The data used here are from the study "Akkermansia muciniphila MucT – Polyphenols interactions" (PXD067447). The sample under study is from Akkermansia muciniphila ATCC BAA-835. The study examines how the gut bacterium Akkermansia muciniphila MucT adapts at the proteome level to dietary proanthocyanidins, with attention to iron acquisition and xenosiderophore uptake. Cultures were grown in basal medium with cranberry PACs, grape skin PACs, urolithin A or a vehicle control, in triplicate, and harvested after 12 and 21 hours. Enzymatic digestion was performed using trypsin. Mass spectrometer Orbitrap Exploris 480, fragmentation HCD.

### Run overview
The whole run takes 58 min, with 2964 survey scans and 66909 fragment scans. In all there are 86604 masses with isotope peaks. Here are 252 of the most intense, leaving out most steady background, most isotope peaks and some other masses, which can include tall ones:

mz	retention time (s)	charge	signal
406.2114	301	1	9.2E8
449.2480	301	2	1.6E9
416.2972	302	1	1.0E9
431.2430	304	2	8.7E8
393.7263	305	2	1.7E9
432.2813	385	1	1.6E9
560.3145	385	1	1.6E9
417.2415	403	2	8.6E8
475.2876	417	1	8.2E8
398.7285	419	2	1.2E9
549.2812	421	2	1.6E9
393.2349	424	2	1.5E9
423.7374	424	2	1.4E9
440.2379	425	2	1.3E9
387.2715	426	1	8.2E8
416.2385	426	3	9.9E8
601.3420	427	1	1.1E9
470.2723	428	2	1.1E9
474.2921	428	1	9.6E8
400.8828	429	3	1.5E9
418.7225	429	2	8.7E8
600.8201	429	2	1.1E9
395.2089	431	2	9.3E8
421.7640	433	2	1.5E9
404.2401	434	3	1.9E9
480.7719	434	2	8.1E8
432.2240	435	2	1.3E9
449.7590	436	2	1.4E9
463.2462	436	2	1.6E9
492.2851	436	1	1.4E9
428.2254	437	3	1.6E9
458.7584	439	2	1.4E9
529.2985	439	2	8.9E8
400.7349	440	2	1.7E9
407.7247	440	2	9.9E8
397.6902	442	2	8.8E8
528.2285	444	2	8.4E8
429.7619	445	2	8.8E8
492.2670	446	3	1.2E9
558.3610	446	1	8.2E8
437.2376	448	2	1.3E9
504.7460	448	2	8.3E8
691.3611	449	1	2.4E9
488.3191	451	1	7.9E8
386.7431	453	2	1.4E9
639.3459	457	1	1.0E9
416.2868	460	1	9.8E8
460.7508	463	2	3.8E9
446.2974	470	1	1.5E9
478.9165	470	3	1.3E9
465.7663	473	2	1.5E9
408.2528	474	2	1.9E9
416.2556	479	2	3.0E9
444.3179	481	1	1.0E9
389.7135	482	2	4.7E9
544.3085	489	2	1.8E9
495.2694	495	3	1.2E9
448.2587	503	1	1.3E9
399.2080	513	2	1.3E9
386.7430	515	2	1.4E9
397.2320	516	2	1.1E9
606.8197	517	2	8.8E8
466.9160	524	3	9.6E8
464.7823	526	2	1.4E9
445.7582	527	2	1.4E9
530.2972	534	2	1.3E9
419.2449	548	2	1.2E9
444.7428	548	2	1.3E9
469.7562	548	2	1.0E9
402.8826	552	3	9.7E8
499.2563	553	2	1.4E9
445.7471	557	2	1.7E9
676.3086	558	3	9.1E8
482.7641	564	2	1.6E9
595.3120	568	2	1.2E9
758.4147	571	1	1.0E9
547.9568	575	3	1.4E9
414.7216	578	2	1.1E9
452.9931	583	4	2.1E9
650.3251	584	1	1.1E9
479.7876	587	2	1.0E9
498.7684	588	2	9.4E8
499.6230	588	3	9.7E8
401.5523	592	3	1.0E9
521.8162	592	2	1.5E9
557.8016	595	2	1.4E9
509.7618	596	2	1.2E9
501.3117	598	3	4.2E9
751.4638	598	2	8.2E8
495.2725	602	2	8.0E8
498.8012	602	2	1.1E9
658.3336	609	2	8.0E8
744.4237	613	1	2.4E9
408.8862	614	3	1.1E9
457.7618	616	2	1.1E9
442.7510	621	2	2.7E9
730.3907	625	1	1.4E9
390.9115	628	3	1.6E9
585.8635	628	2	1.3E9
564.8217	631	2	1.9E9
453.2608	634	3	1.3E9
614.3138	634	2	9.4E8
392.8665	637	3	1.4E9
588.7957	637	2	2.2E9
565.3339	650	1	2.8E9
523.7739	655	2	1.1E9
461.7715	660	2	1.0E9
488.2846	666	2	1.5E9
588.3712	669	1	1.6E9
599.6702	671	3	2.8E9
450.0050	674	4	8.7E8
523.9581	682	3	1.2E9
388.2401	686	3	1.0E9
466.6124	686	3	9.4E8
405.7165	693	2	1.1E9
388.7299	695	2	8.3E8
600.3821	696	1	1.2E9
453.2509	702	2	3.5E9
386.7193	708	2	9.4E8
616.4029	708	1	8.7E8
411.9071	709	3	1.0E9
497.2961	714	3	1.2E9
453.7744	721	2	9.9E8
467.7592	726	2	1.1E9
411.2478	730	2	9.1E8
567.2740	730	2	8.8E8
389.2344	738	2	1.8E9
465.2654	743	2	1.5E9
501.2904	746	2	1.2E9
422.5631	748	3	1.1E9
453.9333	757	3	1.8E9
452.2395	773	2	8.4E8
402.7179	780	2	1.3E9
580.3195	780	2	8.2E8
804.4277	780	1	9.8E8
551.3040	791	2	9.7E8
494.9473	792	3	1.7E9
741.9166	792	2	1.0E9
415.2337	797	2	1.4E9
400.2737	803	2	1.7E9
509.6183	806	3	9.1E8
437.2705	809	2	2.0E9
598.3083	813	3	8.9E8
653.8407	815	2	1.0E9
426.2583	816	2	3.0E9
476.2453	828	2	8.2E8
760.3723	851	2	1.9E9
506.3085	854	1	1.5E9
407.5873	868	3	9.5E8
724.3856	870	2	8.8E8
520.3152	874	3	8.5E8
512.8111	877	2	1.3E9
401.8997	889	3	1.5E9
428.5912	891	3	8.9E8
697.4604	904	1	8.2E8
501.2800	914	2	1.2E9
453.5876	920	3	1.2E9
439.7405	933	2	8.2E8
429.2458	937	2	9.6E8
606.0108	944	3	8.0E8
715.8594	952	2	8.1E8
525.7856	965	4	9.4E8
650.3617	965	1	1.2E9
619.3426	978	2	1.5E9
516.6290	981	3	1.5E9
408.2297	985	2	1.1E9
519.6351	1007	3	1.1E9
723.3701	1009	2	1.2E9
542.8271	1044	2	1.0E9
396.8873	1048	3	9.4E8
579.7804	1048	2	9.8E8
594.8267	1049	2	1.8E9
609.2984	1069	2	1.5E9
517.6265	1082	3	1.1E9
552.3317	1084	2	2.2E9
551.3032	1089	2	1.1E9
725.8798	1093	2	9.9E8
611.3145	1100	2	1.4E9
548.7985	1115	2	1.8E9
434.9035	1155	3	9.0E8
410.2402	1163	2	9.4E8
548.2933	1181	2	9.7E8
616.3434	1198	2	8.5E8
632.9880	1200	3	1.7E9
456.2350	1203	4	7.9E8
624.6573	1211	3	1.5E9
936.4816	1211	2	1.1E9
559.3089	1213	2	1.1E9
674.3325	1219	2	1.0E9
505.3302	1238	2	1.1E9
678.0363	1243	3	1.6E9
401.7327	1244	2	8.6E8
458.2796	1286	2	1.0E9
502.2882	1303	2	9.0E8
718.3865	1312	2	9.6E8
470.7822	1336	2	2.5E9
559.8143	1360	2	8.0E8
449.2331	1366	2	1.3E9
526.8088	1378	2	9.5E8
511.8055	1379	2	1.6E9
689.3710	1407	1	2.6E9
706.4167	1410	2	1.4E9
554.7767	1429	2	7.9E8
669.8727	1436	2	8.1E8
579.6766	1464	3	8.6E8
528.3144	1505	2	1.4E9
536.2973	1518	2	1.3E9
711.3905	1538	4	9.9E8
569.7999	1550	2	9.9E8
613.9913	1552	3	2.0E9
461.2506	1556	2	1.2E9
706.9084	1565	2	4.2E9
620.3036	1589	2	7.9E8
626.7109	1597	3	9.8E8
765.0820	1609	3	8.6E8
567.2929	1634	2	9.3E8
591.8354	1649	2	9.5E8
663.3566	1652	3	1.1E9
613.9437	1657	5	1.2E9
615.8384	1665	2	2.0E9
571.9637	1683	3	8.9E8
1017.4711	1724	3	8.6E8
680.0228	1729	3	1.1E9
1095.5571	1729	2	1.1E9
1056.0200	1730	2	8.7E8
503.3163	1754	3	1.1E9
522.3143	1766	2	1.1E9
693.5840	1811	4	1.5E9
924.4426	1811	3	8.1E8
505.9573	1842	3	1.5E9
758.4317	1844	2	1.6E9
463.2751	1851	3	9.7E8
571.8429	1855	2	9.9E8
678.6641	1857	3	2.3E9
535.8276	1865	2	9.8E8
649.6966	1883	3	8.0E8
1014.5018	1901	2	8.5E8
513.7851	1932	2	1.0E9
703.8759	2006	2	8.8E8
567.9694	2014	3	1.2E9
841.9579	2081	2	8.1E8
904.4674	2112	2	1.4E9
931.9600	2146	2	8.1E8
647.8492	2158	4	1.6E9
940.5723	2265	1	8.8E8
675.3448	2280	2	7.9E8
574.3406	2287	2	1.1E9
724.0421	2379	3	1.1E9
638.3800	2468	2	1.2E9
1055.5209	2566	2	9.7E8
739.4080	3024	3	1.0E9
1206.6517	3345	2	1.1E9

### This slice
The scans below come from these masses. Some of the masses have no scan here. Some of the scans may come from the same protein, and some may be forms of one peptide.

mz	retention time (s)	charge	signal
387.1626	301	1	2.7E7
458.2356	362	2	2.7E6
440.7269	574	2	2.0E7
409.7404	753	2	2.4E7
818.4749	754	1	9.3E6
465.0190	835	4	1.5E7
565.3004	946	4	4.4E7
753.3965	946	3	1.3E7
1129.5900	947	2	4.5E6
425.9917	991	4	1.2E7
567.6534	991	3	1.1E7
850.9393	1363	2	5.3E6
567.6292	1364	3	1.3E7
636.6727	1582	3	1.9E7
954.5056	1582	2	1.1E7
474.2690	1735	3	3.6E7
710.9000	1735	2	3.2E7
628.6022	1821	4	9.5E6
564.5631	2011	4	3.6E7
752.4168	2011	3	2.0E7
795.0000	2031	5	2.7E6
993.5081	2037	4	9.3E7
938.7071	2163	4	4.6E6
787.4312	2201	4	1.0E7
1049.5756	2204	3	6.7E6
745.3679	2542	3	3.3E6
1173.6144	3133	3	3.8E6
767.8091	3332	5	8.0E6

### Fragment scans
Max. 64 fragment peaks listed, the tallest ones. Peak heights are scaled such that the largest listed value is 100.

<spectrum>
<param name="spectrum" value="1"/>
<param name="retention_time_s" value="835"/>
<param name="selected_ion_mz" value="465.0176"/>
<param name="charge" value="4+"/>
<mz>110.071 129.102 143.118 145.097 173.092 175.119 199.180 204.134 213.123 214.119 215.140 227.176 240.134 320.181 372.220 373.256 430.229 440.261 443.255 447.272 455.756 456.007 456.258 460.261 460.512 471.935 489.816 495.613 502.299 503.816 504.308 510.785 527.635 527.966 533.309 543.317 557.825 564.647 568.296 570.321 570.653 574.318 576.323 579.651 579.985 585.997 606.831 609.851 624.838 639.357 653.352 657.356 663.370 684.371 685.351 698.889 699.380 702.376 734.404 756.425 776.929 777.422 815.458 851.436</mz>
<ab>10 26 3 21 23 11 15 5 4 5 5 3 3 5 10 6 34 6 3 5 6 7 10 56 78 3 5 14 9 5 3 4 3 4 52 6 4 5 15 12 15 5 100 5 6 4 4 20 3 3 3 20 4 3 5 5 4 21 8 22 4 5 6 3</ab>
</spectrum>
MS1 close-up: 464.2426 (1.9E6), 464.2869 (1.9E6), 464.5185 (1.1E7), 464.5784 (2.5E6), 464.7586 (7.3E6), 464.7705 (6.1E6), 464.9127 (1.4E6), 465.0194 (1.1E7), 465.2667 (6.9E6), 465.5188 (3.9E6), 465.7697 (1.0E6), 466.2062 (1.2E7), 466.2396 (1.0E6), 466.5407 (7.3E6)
Best match: RVVRPTPSIPDHEVVR
Estimated confidence: 0.90
Alternatives: nothing close
From: Protein kinase domain-containing protein (CXT95_01390, A0AAX0WPH5)
Identified fragments: 175.119 = y1, 373.256 = y3, 502.299 = y4, 639.357 = y5, 320.181 = y5++, 851.436 = y7, 447.272 = b8++, 503.816 = b9++, 609.851 = b11++, 460.512 = p-H2O++++, 110.071 = immonium H

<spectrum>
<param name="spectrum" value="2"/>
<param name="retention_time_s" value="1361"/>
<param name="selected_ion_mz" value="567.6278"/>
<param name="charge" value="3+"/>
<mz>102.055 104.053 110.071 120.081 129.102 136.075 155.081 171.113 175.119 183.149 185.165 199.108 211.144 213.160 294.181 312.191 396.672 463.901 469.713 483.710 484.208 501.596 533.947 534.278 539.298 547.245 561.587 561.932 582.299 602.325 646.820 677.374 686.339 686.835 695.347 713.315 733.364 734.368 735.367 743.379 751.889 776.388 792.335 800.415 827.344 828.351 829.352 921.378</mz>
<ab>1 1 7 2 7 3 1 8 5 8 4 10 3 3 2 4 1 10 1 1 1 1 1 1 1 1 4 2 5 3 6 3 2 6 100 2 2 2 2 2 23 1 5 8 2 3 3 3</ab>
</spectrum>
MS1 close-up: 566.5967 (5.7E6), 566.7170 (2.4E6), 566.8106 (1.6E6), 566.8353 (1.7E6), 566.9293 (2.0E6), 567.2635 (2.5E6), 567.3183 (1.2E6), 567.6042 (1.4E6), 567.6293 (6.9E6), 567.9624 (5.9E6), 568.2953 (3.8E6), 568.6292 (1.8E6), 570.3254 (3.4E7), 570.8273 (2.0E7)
Best match: TPLPENTRDNALGFR
Estimated confidence: 0.99
Alternatives: nothing close
From: Protein kinase domain-containing protein (CXT95_01390, A0AAX0WPH5)
Identified fragments: 175.119 = y1, 677.374 = y6, 582.299 = y10++, 646.820 = y11++, 695.347 = y12++, 463.901 = y12+++, 751.889 = y13++, 501.596 = y13+++, 800.415 = y14++, 533.947 = y14+++, 199.108 = b2, 312.191 = b3, 686.339 = y12-H2O++, 686.835 = y12-NH3++, 743.379 = y13-NH3++, 294.181 = b3-H2O, 735.367 = b7-H2O, 171.113 = a2, 183.149 = int. PL-CO, 211.144 = int. PL, 102.055 = immonium E, 120.081 = immonium F, 534.278 = y14+++ iso1

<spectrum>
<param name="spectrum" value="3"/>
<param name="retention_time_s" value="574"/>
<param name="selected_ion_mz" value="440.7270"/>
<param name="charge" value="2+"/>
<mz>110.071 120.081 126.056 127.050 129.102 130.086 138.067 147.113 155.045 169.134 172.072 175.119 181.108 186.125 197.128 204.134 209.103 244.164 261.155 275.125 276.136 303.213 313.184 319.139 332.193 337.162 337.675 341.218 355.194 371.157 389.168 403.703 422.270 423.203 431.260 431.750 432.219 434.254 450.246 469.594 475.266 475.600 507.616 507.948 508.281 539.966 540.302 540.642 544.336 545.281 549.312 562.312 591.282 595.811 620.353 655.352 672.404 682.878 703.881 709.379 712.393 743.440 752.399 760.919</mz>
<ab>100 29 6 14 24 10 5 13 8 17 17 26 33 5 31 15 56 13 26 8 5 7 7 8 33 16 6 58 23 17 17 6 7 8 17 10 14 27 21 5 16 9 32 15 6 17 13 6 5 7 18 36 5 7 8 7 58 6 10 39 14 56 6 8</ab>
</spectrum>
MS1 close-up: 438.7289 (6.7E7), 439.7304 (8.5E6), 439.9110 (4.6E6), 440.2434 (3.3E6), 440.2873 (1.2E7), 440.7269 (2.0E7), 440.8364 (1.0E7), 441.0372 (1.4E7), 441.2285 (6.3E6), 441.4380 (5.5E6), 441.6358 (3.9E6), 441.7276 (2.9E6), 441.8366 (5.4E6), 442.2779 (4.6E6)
Best match: GNFQMKR
Estimated confidence: 0.99
Alternatives: nothing close
From: Protein kinase domain-containing protein (CXT95_01390, A0AAX0WPH5)
Identified fragments: 175.119 = y1, 303.213 = y2, 434.254 = y3, 562.312 = y4, 709.379 = y5, 355.194 = y5++, 172.072 = b2, 319.139 = b3, 545.281 = y4-NH3, 403.703 = y6-NH3++, 155.045 = b2-NH3, 120.081 = immonium F

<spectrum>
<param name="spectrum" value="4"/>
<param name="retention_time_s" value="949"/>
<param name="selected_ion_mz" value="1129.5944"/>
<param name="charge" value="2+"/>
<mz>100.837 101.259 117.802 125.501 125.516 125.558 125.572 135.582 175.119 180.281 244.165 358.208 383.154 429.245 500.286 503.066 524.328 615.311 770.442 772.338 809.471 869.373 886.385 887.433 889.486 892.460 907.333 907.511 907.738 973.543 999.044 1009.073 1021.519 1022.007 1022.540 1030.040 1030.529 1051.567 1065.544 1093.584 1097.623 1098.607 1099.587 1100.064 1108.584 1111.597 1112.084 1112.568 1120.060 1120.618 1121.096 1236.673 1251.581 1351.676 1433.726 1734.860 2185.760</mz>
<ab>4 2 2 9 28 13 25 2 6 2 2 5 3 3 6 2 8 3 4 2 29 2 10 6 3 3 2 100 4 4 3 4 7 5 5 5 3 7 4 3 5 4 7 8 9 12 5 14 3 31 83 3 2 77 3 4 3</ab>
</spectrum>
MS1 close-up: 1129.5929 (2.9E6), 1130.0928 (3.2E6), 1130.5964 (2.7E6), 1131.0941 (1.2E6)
Best match: KAPARPGFPQGEDHPVVNVSR
Estimated confidence: 0.90
Alternatives: nothing close
From: Protein kinase domain-containing protein (CXT95_01390, A0AAX0WPH5)
Identified fragments: 175.119 = y1, 770.442 = y7, 907.511 = y8, 1022.540 = y9, 1433.726 = y13, 1734.860 = y16, 1030.040 = y19++, 1065.544 = y20++, 524.328 = b5, 1236.673 = b12, 1351.676 = b13, 892.460 = b17++, 889.486 = y8-H2O, 1021.519 = y19-NH3++, 1121.096 = p-NH3++

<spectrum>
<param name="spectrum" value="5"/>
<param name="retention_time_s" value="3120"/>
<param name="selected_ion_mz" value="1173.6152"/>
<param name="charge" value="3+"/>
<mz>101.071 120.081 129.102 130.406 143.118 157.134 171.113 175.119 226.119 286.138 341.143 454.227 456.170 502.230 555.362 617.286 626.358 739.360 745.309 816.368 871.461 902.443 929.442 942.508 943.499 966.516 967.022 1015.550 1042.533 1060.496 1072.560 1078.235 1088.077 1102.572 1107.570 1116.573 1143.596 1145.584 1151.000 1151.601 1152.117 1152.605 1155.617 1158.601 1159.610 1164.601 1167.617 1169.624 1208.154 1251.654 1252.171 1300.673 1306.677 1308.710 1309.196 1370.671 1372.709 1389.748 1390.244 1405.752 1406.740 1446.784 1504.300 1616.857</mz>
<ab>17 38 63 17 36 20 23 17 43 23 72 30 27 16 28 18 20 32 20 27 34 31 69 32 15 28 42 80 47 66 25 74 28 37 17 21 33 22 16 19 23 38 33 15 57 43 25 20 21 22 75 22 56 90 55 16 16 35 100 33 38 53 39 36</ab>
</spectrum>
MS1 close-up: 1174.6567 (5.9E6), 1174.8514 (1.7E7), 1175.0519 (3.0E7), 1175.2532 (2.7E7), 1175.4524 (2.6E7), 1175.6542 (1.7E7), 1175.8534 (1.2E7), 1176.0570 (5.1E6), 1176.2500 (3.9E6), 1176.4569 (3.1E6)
Best match: GLDPQDLYLSLQLEPDKSVVFGSPWTNSLGIK as its M+2 isotope
Estimated confidence: 0.50
Alternatives: GLDPQDLYLSLQ[Deamidated]LEPDKSVVFGSPWTNSLGIK as its M+1 isotope (confidence 0.40)
The 1 Da shift has two readings: isotope or deamidation.
From: Protein kinase domain-containing protein (CXT95_01390, A0AAX0WPH5)
Identified fragments, taking the likeliest candidate: 1015.550 = y9, 1102.572 = y10, 1159.610 = y11, 1306.677 = y12, 1405.752 = y13, 966.516 = y18++, 1151.601 = y21++, 1208.154 = y22++, 1389.748 = y25++, 171.113 = b2, 286.138 = b3, 739.360 = b7, 902.443 = b8, 1251.654 = b23++, 129.102 = y1-H2O, 143.118 = a2, 341.143 = int. DPQ, 454.227 = int. LDPQ, 456.170 = int. DPQD, 101.071 = immonium Q, 120.081 = immonium F, 967.022 = y18++ iso1, 1390.244 = y25++ iso1

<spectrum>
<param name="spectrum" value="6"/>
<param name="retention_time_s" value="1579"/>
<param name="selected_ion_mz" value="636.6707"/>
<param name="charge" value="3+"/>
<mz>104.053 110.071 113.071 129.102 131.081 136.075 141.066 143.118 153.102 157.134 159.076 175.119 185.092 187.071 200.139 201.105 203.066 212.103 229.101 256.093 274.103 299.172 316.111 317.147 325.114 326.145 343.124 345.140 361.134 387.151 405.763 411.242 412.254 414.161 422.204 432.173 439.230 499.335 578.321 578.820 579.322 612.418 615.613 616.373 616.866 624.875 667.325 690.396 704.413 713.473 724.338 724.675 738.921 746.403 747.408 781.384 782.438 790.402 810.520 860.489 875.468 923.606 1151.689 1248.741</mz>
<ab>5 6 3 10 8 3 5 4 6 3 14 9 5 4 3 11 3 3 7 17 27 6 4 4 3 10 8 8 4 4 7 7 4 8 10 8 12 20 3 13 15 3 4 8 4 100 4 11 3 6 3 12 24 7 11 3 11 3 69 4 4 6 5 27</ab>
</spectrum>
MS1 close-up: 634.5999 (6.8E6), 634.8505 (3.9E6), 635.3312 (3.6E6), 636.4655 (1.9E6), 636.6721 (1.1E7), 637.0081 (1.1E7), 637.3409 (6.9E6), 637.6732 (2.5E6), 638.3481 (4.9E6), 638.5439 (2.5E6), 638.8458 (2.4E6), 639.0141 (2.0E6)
Best match: ASDASPMPGGNLPTLPVKR
Estimated confidence: 0.99
Alternatives: nothing close
From: Protein kinase domain-containing protein (CXT95_01390, A0AAX0WPH5)
Identified fragments: 175.119 = y1, 499.335 = y4, 612.418 = y5, 713.473 = y6, 810.520 = y7, 405.763 = y7++, 923.606 = y8, 1151.689 = y11, 1248.741 = y12, 624.875 = y12++, 690.396 = y13++, 738.921 = y14++, 782.438 = y15++, 875.468 = y17++, 159.076 = b2, 274.103 = b3, 345.140 = b4, 432.173 = b5, 141.066 = b2-H2O, 256.093 = b3-H2O, 414.161 = b5-H2O, 131.081 = a2, 317.147 = a4, 185.092 = int. SP, 187.071 = int. DA, 201.105 = int. PM-CO, 203.066 = int. SD, 212.103 = int. PGG, 229.101 = int. PM, 326.145 = int. PGGN, 361.134 = int. SDAS, 439.230 = int. PGGNL, 104.053 = immonium M

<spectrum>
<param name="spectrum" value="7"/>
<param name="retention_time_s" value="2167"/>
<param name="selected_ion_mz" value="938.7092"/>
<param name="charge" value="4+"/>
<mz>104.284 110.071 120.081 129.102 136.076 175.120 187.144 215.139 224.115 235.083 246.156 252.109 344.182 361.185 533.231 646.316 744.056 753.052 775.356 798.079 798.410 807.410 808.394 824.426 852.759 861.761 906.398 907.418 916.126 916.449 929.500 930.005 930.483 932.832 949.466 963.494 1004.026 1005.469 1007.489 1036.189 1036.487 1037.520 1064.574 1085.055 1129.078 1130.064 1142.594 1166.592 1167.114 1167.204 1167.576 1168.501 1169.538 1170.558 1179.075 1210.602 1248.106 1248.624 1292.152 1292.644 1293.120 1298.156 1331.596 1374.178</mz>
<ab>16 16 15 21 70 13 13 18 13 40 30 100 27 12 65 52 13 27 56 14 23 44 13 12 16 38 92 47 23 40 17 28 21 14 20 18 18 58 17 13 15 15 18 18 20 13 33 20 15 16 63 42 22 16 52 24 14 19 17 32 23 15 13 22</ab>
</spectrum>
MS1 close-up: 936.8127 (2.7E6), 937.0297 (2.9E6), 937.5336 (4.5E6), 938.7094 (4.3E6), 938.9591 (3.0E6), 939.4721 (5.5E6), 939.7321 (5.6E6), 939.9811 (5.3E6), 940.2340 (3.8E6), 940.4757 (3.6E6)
Best match: NHPGLVHILHVGRHDQDSPFYYYVMELGDDAR as its M+1 isotope
Estimated confidence: 0.90
Alternatives: nothing close
From: Protein kinase domain-containing protein (CXT95_01390, A0AAX0WPH5)
Identified fragments: 175.120 = y1, 246.156 = y2, 361.185 = y3, 533.231 = y5, 646.316 = y6, 775.356 = y7, 906.398 = y8, 1005.469 = y9, 1331.596 = y11, 252.109 = b2, 963.494 = b17++, 1129.078 = b20++, 753.052 = b20+++, 1210.602 = b21++, 807.410 = b21+++, 1292.152 = b22++, 861.761 = b22+++, 916.126 = b23+++, 235.083 = b2-NH3, 224.115 = a2, 110.071 = immonium H, 120.081 = immonium F, 136.076 = immonium Y, 1292.644 = b22++ iso1

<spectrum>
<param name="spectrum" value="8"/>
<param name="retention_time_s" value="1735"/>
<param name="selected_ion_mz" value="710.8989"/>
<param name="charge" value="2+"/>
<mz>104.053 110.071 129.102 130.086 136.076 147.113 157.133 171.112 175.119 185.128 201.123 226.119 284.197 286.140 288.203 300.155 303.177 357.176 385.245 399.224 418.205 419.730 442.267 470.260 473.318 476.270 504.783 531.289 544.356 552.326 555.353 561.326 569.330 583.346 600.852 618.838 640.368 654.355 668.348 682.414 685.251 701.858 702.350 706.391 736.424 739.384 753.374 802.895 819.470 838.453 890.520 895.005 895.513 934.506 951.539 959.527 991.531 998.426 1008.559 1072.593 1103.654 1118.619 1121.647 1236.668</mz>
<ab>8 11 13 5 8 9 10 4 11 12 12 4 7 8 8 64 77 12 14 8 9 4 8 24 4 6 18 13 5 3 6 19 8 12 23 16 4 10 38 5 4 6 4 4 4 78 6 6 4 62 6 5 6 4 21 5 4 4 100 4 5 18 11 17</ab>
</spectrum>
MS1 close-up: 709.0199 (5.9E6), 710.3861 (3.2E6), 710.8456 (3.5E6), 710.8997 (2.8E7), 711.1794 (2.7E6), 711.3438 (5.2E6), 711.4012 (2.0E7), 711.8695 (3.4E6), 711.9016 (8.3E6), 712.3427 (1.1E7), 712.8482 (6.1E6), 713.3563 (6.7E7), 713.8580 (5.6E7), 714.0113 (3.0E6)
Best match: LADIGLVAHLDQR
Estimated confidence: 0.99
Alternatives: nothing close
From: Protein kinase domain-containing protein (CXT95_01390, A0AAX0WPH5)
Identified fragments: 175.119 = y1, 303.177 = y2, 418.205 = y3, 531.289 = y4, 668.348 = y5, 739.384 = y6, 838.453 = y7, 419.730 = y7++, 951.539 = y8, 476.270 = y8++, 1008.559 = y9, 504.783 = y9++, 1121.647 = y10, 561.326 = y10++, 1236.668 = y11, 618.838 = y11++, 654.355 = y12++, 185.128 = b2, 300.155 = b3, 470.260 = b5, 583.346 = b6, 682.414 = b7, 1118.619 = b11, 934.506 = y8-NH3, 991.531 = y9-NH3, 157.133 = a2, 442.267 = a5, 555.353 = a6, 171.112 = int. IG, 284.197 = int. IGL, 286.140 = int. DIG, 357.176 = int. LDQ, 399.224 = int. DIGL, 110.071 = immonium H

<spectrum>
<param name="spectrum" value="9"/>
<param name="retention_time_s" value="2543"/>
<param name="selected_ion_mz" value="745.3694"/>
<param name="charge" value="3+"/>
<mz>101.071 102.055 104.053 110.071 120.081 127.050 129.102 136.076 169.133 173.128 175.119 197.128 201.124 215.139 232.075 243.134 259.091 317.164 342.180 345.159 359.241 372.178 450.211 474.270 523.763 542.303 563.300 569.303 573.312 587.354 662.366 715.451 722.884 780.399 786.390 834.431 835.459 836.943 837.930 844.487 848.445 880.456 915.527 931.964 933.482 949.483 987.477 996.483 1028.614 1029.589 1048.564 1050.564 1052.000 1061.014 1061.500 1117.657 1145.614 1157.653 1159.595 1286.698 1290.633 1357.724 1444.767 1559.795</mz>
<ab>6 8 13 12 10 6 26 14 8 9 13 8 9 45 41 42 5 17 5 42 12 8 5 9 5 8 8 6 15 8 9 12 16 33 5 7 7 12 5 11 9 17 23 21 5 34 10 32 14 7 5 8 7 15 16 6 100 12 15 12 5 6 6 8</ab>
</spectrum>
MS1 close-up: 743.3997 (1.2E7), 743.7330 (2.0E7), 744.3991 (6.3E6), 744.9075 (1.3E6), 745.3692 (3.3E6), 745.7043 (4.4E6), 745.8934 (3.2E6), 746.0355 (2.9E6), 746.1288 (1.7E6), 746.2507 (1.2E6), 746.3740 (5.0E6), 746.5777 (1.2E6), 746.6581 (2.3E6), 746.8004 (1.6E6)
Best match: IEECSIDSAEELAEKIDALR
Estimated confidence: 0.99
Alternatives: nothing close
From: Protein kinase domain-containing protein (CXT95_01390, A0AAX0WPH5)
Identified fragments: 175.119 = y1, 359.241 = y3, 474.270 = y4, 587.354 = y5, 715.451 = y6, 844.487 = y7, 915.527 = y8, 1028.614 = y9, 1157.653 = y10, 1286.698 = y11, 1357.724 = y12, 1444.767 = y13, 722.884 = y13++, 1559.795 = y14, 780.399 = y14++, 836.943 = y15++, 880.456 = y16++, 931.964 = y17++, 996.483 = y18++, 1061.014 = y19++, 243.134 = b2, 372.178 = b3, 987.477 = y18-H2O++, 1052.000 = y19-H2O++, 215.139 = a2, 173.128 = int. SI-CO, 201.124 = int. SI, 259.091 = int. EE, 102.055 = immonium E

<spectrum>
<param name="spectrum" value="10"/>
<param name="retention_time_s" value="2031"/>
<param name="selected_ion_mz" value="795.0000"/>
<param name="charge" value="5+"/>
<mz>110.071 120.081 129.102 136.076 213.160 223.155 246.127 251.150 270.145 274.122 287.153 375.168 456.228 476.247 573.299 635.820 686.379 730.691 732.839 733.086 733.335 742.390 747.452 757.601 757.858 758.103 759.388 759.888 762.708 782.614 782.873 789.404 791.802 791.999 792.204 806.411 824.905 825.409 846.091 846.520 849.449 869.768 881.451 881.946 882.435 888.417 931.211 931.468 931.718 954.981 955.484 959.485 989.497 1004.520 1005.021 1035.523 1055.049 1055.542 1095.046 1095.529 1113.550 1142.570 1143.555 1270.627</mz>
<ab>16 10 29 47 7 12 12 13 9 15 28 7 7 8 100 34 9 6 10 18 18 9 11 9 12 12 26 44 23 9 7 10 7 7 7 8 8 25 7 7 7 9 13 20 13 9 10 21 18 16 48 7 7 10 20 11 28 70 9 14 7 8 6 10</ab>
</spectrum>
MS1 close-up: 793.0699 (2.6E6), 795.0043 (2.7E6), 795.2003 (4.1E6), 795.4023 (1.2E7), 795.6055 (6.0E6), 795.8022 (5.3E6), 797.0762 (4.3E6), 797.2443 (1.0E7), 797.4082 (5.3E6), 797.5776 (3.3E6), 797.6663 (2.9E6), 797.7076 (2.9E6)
Best match: GGSTLALGGVLKEYHPPTDSQPWKDTEGVTYLPAETR
Estimated confidence: 0.30
Alternatives: GGSTLALGGVLKEYHPPTDSQPWKDTEGVTYIPAETR (confidence 0.30)
Leucine and isoleucine cannot be told apart here.
From: Protein kinase domain-containing protein (CXT95_01390, A0AAX0WPH5), if the peptide is right
Identified fragments, taking the likeliest candidate: 476.247 = y4, 573.299 = y5, 287.153 = y5++, 686.379 = y6, 849.449 = y7, 742.390 = b15++, 1055.049 = b21++, 881.451 = b18-NH3++, 1095.046 = b22-NH3++, 110.071 = immonium H, 136.076 = immonium Y, 881.946 = b18-NH3++ iso1

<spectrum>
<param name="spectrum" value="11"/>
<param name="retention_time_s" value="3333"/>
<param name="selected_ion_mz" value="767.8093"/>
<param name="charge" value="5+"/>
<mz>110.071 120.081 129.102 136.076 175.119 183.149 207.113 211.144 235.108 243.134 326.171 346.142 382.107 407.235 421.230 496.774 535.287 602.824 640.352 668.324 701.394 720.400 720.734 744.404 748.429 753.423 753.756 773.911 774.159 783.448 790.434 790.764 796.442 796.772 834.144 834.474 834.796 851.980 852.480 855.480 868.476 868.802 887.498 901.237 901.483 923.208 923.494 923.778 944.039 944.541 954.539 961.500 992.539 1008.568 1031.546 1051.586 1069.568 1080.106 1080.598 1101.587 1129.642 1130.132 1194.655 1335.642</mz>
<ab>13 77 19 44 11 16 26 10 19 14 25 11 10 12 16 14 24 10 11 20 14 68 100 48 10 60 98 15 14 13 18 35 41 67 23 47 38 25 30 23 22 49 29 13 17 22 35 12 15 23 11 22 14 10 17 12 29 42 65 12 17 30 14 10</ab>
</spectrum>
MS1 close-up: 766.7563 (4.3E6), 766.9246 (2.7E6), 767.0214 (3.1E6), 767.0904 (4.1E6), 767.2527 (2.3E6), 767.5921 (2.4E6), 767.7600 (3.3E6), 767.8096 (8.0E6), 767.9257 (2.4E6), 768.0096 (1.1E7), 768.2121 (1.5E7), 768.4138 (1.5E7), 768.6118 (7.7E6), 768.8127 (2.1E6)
Best match: FSGNKPLPLDYCLEVGSQLAHALLYLHSKNLTHR
Estimated confidence: 0.99
Alternatives: nothing close
From: Protein kinase domain-containing protein (CXT95_01390, A0AAX0WPH5)
Identified fragments: 175.119 = y1, 640.352 = y5, 855.480 = y7, 992.539 = y8, 496.774 = y8++, 783.448 = y13++, 851.980 = y14++, 887.498 = y15++, 944.039 = y16++, 1051.586 = y18++, 701.394 = y18+++, 1080.106 = y19++, 720.400 = y19+++, 753.423 = y20+++, 796.442 = y21+++, 868.476 = y23+++, 235.108 = b2, 744.404 = b7, 421.230 = b8++, 954.539 = b9, 1069.568 = b10, 535.287 = b10++, 1335.642 = b12, 668.324 = b12++, 183.149 = int. PL-CO, 211.144 = int. PL, 243.134 = int. LE, 326.171 = int. PLD, 346.142 = int. CLE, 382.107 = int. DYC, 110.071 = immonium H, 120.081 = immonium F, 136.076 = immonium Y, 720.734 = y19+++ iso1, 753.756 = y20+++ iso1, 796.772 = y21+++ iso1, 852.480 = y14++ iso1, 868.802 = y23+++ iso1, 944.541 = y16++ iso1, 1080.598 = y19++ iso1

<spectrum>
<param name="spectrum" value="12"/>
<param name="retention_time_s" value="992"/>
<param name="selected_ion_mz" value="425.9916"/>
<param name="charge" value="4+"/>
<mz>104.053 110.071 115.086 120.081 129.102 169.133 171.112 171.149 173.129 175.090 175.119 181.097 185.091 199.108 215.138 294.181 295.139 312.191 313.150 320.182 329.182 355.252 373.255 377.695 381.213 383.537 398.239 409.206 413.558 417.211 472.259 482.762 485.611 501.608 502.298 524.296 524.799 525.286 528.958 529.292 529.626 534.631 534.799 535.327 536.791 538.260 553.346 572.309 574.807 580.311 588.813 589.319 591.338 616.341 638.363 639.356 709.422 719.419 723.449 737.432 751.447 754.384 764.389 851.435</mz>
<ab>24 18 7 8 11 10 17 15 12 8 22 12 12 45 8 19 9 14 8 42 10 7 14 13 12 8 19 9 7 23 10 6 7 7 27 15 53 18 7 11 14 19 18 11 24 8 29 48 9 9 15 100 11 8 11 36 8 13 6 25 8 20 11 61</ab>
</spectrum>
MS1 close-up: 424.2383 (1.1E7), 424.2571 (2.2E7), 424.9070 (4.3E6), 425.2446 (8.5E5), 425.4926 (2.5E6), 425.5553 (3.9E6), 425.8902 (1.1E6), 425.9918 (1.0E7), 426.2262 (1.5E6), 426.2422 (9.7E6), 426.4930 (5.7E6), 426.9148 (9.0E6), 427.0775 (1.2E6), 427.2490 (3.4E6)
Against scan 1, the neutral mass is about 156.10 Da lighter. Recurring here: that scan's y1, y3, y4, y5, y5++ and y7.
Best match: VVRPTPSIPDHEVVR
Estimated confidence: 0.99
Alternatives: nothing close
From: Protein kinase domain-containing protein (CXT95_01390, A0AAX0WPH5)
Identified fragments: 175.119 = y1, 373.255 = y3, 502.298 = y4, 639.356 = y5, 320.182 = y5++, 754.384 = y6, 377.695 = y6++, 851.435 = y7, 482.762 = y8++, 574.807 = y10++, 383.537 = y10+++, 501.608 = y13+++, 534.631 = y14+++, 553.346 = b5, 737.432 = b7, 417.211 = y7-H2O++, 719.419 = b7-H2O, 171.149 = a2, 110.071 = immonium H

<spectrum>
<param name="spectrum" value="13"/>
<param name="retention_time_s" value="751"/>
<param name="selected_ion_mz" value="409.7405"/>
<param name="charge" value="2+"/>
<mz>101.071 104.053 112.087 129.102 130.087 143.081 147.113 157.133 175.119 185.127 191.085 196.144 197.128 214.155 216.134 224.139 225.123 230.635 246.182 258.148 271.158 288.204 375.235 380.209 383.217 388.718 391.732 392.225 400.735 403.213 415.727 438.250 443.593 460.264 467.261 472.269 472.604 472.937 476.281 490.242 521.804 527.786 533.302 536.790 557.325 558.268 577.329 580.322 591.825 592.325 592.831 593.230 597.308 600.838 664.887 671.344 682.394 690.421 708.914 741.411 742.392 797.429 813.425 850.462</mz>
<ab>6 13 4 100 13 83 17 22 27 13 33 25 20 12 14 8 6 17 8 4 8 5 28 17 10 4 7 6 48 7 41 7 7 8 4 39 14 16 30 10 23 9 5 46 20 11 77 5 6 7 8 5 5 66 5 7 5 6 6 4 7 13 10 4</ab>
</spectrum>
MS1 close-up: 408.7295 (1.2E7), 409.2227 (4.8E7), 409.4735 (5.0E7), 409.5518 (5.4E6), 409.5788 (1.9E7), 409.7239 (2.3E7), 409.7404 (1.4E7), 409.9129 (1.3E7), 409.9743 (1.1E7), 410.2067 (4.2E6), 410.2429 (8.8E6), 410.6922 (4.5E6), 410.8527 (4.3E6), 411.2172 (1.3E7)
Best match: QLTTSIR
Estimated confidence: 0.99
Alternatives: nothing close
From: Protein kinase domain-containing protein (CXT95_01390, A0AAX0WPH5)
Identified fragments: 175.119 = y1, 288.204 = y2, 375.235 = y3, 476.281 = y4, 577.329 = y5, 224.139 = b2-H2O, 225.123 = b2-NH3, 101.071 = a1, 214.155 = a2, 400.735 = p-H2O++, 112.087 = immonium R-NH3

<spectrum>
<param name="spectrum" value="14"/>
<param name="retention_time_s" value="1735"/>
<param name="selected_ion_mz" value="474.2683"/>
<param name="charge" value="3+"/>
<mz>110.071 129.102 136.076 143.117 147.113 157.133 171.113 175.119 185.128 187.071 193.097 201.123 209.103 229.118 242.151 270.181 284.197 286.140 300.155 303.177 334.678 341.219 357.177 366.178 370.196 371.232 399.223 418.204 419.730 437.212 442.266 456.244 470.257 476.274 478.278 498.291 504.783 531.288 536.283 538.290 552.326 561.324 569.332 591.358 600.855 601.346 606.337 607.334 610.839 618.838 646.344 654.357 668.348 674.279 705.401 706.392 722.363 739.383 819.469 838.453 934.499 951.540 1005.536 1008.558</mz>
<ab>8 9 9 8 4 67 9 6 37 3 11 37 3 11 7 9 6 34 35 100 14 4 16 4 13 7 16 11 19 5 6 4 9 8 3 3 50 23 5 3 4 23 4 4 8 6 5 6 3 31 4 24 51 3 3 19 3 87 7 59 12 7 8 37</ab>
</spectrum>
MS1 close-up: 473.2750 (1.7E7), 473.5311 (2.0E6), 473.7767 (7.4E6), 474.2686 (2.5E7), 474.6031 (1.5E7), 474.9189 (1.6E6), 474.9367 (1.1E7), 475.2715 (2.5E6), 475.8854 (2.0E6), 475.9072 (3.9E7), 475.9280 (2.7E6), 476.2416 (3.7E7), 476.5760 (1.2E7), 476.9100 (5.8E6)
The same neutral mass as scan 8, at another charge and at about the same time. The peaks in common include scan 8's y7++, y8, y8++, y9, y9++, y10++, y11++ and y12++.
Best match: LADIGLVAHLDQR
Estimated confidence: 0.99
Alternatives: nothing close
From: Protein kinase domain-containing protein (CXT95_01390, A0AAX0WPH5)
Identified fragments: 175.119 = y1, 303.177 = y2, 418.204 = y3, 531.288 = y4, 668.348 = y5, 334.678 = y5++, 739.383 = y6, 370.196 = y6++, 838.453 = y7, 419.730 = y7++, 951.540 = y8, 476.274 = y8++, 1008.558 = y9, 504.783 = y9++, 561.324 = y10++, 618.838 = y11++, 654.357 = y12++, 185.128 = b2, 300.155 = b3, 470.257 = b5, 722.363 = y6-NH3, 157.133 = a2, 442.266 = a5, 143.117 = int. IG-CO, 171.113 = int. IG, 187.071 = int. AD, 201.123 = int. DI-CO, 209.103 = int. AH, 229.118 = int. DI, 270.181 = int. GLV, 284.197 = int. IGL, 286.140 = int. DIG, 341.219 = int. GLVA, 357.177 = int. LDQ, 366.178 = int. HLD, 399.223 = int. DIGL, 437.212 = int. AHLD, 110.071 = immonium H

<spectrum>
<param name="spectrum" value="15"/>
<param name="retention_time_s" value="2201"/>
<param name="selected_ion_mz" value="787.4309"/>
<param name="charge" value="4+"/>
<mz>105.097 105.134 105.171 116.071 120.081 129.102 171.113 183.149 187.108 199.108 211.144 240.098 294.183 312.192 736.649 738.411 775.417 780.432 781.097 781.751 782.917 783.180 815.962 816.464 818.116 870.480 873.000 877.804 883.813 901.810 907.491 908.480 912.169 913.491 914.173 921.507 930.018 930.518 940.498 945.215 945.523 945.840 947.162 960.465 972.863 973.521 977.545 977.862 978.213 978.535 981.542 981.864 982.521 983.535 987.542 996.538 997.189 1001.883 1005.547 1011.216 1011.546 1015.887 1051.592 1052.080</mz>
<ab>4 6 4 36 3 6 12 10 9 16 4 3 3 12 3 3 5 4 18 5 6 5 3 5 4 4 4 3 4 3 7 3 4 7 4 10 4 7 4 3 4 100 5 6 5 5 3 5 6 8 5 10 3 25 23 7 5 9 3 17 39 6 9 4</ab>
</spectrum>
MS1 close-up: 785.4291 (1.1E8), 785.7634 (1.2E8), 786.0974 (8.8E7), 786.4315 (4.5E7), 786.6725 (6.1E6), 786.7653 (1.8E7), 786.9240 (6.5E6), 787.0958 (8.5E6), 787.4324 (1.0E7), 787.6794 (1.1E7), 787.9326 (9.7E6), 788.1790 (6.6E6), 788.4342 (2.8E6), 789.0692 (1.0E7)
Relative to scan 2, the neutral mass is about 1445.83 Da heavier. The peaks in common include that scan's b2 and b3. Moved by the same mass, divided by the ion's charge: scan 2's y12+++ to 945.840 (y26+++ here), y13+++ to 983.535 (y27+++ here), y14+++ to 1015.887 (y28+++ here).
Best match: TPLPENTRDNALGFRLILSSERPAIPTAP
Estimated confidence: 0.90
Alternatives: nothing close
From: Protein kinase domain-containing protein (CXT95_01390, A0AAX0WPH5)
Identified fragments: 116.071 = y1, 187.108 = y2, 870.480 = y24+++, 913.491 = y25+++, 945.840 = y26+++, 983.535 = y27+++, 1015.887 = y28+++, 199.108 = b2, 312.192 = b3, 883.813 = b24+++, 921.507 = b25+++, 987.542 = b27+++, 1011.216 = b28+++, 294.183 = b3-H2O, 171.113 = a2, 783.180 = p-NH3++++, 183.149 = int. PL-CO, 211.144 = int. PL, 120.081 = immonium F, 1011.546 = b28+++ iso1

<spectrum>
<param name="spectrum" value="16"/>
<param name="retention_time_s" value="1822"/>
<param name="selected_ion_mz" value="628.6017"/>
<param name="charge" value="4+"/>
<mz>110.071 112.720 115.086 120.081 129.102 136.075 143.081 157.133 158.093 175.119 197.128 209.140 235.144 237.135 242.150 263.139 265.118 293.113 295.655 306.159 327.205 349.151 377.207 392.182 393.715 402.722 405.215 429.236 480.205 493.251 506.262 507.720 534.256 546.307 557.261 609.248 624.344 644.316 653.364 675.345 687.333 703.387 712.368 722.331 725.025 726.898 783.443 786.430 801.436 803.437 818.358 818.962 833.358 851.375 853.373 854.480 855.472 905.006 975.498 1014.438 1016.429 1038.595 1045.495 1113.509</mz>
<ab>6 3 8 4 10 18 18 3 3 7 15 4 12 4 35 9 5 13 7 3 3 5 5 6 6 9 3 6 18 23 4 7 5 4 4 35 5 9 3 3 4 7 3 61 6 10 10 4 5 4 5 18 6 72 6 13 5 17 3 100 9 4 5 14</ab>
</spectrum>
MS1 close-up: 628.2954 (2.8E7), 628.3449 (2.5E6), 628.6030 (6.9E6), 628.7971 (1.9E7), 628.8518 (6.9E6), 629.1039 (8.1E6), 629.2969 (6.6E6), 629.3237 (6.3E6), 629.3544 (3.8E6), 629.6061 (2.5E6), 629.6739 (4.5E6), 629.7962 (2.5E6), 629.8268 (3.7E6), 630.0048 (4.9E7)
Best match: HVAQGPLTAALFNKFLKEDRQK
Estimated confidence: 0.99
Alternatives: nothing close
From: Protein kinase domain-containing protein (CXT95_01390, A0AAX0WPH5)
Identified fragments: 546.307 = y4, 675.345 = y5, 803.437 = y6, 653.364 = y10++, 726.898 = y11++, 783.443 = y12++, 818.962 = y13++, 854.480 = y14++, 905.006 = y15++, 1038.595 = y18++, 237.135 = b2, 493.251 = b5, 295.655 = b6++, 703.387 = b7, 402.722 = b8++, 129.102 = y1-H2O, 786.430 = b8-H2O, 393.715 = b8-H2O++, 429.236 = b9-H2O++, 209.140 = a2, 624.344 = p-NH3++++, 110.071 = immonium H, 120.081 = immonium F
Probable co-eluting peptide: AAVYELECAMR (2+, m/z 628.29): 143.081 = b2, 175.119 = y1, 242.150 = b3, 306.159 = y2, 405.215 = b4, 480.205 = y4, 534.256 = b5, 609.248 = y5, 722.331 = y6, 851.375 = y7, 1014.438 = y8, 1113.509 = y9

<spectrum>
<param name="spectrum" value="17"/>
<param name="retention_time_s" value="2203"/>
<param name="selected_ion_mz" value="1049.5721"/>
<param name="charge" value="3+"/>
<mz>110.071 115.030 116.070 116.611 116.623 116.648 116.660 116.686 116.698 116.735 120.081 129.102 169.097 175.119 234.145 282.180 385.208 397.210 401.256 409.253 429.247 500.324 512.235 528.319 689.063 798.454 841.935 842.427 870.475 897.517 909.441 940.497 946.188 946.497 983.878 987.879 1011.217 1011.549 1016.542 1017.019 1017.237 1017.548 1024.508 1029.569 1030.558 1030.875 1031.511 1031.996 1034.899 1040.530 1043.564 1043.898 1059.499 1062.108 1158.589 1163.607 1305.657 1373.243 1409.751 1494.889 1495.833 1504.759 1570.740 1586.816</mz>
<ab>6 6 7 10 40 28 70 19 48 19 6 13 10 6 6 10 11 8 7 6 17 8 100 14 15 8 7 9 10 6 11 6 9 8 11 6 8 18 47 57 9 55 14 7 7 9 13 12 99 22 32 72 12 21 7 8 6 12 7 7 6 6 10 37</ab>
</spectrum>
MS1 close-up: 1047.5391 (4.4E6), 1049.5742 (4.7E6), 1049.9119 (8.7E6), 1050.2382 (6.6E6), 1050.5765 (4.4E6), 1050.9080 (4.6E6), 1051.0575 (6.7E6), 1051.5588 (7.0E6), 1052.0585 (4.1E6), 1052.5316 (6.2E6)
Best match: TPLPENTRDNALGFRLILSSERPAIPTAP
Estimated confidence: 0.60
Alternatives: nothing close
From: Protein kinase domain-containing protein (CXT95_01390, A0AAX0WPH5), if the peptide is right
Identified fragments: 116.070 = y1, 385.208 = y4, 1062.108 = y20++, 409.253 = b4, 1024.508 = b9, 841.935 = b15++, 1011.549 = b18++, 169.097 = y2-H2O, 1409.751 = y26-NH3++, 1305.657 = b12-NH3, 946.497 = b17-NH3++, 1373.243 = b25-NH3++, 1043.564 = p-H2O+++, 1043.898 = p-NH3+++, 120.081 = immonium F

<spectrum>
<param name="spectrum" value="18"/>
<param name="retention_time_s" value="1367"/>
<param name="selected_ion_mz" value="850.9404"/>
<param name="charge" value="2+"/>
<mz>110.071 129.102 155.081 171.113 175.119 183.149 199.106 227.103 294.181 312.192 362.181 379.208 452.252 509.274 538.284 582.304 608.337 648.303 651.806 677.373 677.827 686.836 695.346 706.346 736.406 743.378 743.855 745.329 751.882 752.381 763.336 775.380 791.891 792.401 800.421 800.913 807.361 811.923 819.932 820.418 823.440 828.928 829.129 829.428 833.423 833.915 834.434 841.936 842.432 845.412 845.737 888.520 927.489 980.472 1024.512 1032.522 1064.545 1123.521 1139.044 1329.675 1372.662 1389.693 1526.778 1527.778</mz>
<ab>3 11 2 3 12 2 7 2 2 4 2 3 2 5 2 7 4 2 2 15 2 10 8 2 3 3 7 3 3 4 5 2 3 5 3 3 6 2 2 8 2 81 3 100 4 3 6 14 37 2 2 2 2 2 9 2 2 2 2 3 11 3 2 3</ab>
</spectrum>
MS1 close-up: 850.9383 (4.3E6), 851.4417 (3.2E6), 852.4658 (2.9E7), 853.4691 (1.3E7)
The same neutral mass as scan 2, in a different charge state and at about the same time. Shared peaks include scan 2's b2, b3, y1, y6, y10++, y12++, y13++ and y14++.
Best match: TPLPENTRDNALGFR
Estimated confidence: 0.99
Alternatives: nothing close
From: Protein kinase domain-containing protein (CXT95_01390, A0AAX0WPH5)
Identified fragments: 175.119 = y1, 379.208 = y3, 677.373 = y6, 792.401 = y7, 582.304 = y10++, 1389.693 = y12, 695.346 = y12++, 751.882 = y13++, 800.421 = y14++, 199.106 = b2, 312.192 = b3, 538.284 = b5, 1024.512 = b9, 1526.778 = b14, 362.181 = y3-NH3, 775.380 = y7-NH3, 1032.522 = y9-NH3, 1372.662 = y12-NH3, 686.836 = y12-NH3++, 743.378 = y13-NH3++, 791.891 = y14-NH3++, 294.181 = b3-H2O, 171.113 = a2, 841.936 = p-H2O++, 842.432 = p-NH3++, 752.381 = y13++ iso1, 1527.778 = b14 iso1

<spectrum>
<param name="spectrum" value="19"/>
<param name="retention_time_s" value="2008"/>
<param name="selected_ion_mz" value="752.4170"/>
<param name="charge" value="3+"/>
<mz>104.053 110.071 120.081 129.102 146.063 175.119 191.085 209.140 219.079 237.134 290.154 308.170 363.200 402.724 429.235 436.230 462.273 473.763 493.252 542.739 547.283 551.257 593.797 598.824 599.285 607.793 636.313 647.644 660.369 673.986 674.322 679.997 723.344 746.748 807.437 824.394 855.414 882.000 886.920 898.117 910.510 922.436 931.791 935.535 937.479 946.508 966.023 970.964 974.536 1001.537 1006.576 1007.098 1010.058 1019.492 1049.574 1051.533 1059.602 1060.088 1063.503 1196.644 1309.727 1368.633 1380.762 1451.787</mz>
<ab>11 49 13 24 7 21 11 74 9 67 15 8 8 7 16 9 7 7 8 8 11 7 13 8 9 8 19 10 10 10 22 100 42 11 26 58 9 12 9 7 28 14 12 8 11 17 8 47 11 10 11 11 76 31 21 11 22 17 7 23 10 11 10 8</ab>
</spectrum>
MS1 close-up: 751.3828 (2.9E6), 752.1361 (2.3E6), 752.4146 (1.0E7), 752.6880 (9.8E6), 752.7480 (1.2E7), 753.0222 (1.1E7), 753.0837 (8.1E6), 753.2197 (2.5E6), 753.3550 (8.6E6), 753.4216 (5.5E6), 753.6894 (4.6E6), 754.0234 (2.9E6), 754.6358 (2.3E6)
Against scan 16, this peptide measures about 256.15 Da lighter. Recurring here: scan 16's b2, b5 and b8++. Shifted by that mass, divided by the ion's charge: that scan's y6 to 547.283 (y4 here), y11++ to 598.824 (y9++ here), y18++ to 910.510 (y16++ here).
Best match: HVAQGPLTAALFNKFLKEDR
Estimated confidence: 0.99
Alternatives: nothing close
From: Protein kinase domain-containing protein (CXT95_01390, A0AAX0WPH5)
Identified fragments: 175.119 = y1, 547.283 = y4, 660.369 = y5, 807.437 = y6, 935.535 = y7, 1049.574 = y8, 1196.644 = y9, 598.824 = y9++, 1309.727 = y10, 1380.762 = y11, 1451.787 = y12, 882.000 = y15++, 910.510 = y16++, 974.536 = y17++, 1010.058 = y18++, 237.134 = b2, 308.170 = b3, 436.230 = b4, 493.252 = b5, 402.724 = b8++, 946.508 = b10, 473.763 = b10++, 1059.602 = b11, 966.023 = y17-NH3++, 1001.537 = y18-NH3++, 429.235 = b9-H2O++, 209.140 = a2, 746.748 = p-NH3+++, 110.071 = immonium H, 120.081 = immonium F

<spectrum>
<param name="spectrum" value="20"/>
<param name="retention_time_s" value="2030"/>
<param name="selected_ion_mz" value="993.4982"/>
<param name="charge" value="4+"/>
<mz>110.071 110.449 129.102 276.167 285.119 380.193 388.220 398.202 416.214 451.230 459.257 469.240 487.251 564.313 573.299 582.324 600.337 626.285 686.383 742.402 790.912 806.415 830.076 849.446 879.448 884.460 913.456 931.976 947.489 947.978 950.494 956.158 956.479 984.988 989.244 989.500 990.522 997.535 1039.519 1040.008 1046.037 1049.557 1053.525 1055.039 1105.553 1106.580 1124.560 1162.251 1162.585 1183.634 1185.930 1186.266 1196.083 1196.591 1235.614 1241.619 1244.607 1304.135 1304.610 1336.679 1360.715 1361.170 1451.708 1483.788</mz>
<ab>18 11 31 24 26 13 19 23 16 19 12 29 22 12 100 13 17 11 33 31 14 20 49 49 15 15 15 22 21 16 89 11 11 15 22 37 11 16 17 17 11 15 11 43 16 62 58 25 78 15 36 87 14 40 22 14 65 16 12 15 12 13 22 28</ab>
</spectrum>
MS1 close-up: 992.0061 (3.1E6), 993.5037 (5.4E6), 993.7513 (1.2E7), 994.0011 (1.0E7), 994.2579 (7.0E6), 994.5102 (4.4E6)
Best match: GGSTLALGGVLKEYHPPTDSQPWKDTEGVTYLPAETR
Estimated confidence: 0.50
Alternatives: GGSTLALGGVLKEYHPPTDSQPWKDTEGVTYIPAETR (confidence 0.50)
Leucine and isoleucine cannot be told apart here.
From: Protein kinase domain-containing protein (CXT95_01390, A0AAX0WPH5)
Identified fragments, taking the likeliest candidate: 276.167 = y2, 573.299 = y5, 686.383 = y6, 849.446 = y7, 950.494 = y8, 1049.557 = y9, 1106.580 = y10, 1235.614 = y11, 1336.679 = y12, 1451.708 = y13, 931.976 = y16++, 1039.519 = y18++, 1196.083 = y21++, 1244.607 = y22++, 830.076 = y22+++, 1053.525 = y27+++, 1105.553 = y29+++, 1124.560 = y30+++, 1162.251 = y31+++, 1185.930 = y32+++, 416.214 = b5, 487.251 = b6, 600.337 = b7, 1483.788 = b15, 742.402 = b15++, 947.489 = b19++, 1055.039 = b21++, 1196.591 = b23++, 1304.135 = y23-H2O++, 1304.610 = y23-NH3++, 285.119 = b4-H2O, 398.202 = b5-H2O, 469.240 = b6-H2O, 582.324 = b7-H2O, 1046.037 = b21-H2O++, 388.220 = a5, 459.257 = a6, 989.244 = p-NH3++++, 110.071 = immonium H, 989.500 = p-NH3++++ iso1, 1162.585 = y31+++ iso1, 1186.266 = y32+++ iso1

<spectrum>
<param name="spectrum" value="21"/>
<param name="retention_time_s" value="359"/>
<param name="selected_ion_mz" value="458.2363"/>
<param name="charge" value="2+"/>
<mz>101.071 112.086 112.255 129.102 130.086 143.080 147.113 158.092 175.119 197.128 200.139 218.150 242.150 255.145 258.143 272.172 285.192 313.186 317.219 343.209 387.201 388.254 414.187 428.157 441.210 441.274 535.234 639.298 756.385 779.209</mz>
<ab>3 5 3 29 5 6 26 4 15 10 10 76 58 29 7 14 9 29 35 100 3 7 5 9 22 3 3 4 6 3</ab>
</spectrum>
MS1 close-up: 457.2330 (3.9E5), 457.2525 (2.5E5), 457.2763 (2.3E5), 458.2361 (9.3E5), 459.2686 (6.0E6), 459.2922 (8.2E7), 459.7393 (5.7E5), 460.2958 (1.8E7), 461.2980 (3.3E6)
Best match: unassigned

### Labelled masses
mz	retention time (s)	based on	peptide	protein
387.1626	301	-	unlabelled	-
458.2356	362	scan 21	unlabelled	-
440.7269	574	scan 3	GNFQMKR	Protein kinase domain-containing protein (A0AAX0WPH5)
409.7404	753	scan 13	QLTTSIR	Protein kinase domain-containing protein (A0AAX0WPH5)
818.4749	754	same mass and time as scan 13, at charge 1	QLTTSIR	Protein kinase domain-containing protein (A0AAX0WPH5)
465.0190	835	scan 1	RVVRPTPSIPDHEVVR	Protein kinase domain-containing protein (A0AAX0WPH5)
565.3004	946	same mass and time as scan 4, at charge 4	KAPARPGFPQGEDHPVVNVSR	Protein kinase domain-containing protein (A0AAX0WPH5)
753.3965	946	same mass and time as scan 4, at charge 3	KAPARPGFPQGEDHPVVNVSR	Protein kinase domain-containing protein (A0AAX0WPH5)
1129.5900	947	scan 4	KAPARPGFPQGEDHPVVNVSR	Protein kinase domain-containing protein (A0AAX0WPH5)
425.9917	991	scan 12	VVRPTPSIPDHEVVR	Protein kinase domain-containing protein (A0AAX0WPH5)
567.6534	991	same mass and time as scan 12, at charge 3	VVRPTPSIPDHEVVR	Protein kinase domain-containing protein (A0AAX0WPH5)
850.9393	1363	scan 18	TPLPENTRDNALGFR	Protein kinase domain-containing protein (A0AAX0WPH5)
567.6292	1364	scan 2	TPLPENTRDNALGFR	Protein kinase domain-containing protein (A0AAX0WPH5)
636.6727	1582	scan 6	ASDASPMPGGNLPTLPVKR	Protein kinase domain-containing protein (A0AAX0WPH5)
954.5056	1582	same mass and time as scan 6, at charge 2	ASDASPMPGGNLPTLPVKR	Protein kinase domain-containing protein (A0AAX0WPH5)
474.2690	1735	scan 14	LADIGLVAHLDQR	Protein kinase domain-containing protein (A0AAX0WPH5)
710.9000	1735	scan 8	LADIGLVAHLDQR	Protein kinase domain-containing protein (A0AAX0WPH5)
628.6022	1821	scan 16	HVAQGPLTAALFNKFLKEDRQK	Protein kinase domain-containing protein (A0AAX0WPH5)
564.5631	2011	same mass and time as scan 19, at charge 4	HVAQGPLTAALFNKFLKEDR	Protein kinase domain-containing protein (A0AAX0WPH5)
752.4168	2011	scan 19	HVAQGPLTAALFNKFLKEDR	Protein kinase domain-containing protein (A0AAX0WPH5)
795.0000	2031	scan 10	GGSTLALGGVLKEYHPPTDSQPWKDTEGVTYLPAETR (only a guess)	Protein kinase domain-containing protein (A0AAX0WPH5), if the peptide is right
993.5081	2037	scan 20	GGSTLALGGVLKEYHPPTDSQPWKDTEGVTYLPAETR (I or L uncertain)	Protein kinase domain-containing protein (A0AAX0WPH5)
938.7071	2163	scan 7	NHPGLVHILHVGRHDQDSPFYYYVMELGDDAR as its M+1 isotope	Protein kinase domain-containing protein (A0AAX0WPH5)
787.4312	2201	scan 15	TPLPENTRDNALGFRLILSSERPAIPTAP	Protein kinase domain-containing protein (A0AAX0WPH5)
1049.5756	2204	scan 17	TPLPENTRDNALGFRLILSSERPAIPTAP (uncertain)	Protein kinase domain-containing protein (A0AAX0WPH5), if the peptide is right
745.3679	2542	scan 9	IEECSIDSAEELAEKIDALR	Protein kinase domain-containing protein (A0AAX0WPH5)
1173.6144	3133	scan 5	GLDPQDLYLSLQLEPDKSVVFGSPWTNSLGIK as its M+2 isotope (uncertain)	Protein kinase domain-containing protein (A0AAX0WPH5)
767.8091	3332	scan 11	FSGNKPLPLDYCLEVGSQLAHALLYLHSKNLTHR	Protein kinase domain-containing protein (A0AAX0WPH5)

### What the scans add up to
- Scans 1, 2, 3, 4, 5, 6, 7, 8, 9, 11, 12, 13, 14, 15, 16, 18, 19 and 20: 16 peptides of Protein kinase domain-containing protein (CXT95_01390, A0AAX0WPH5). These scans cover residues 2-35, 88-119, 140-173, 189-201, 272-291, 421-486, 607-638, 668-688 and 844-879 of its 879 residues. Scans 10 and 17 may belong here too.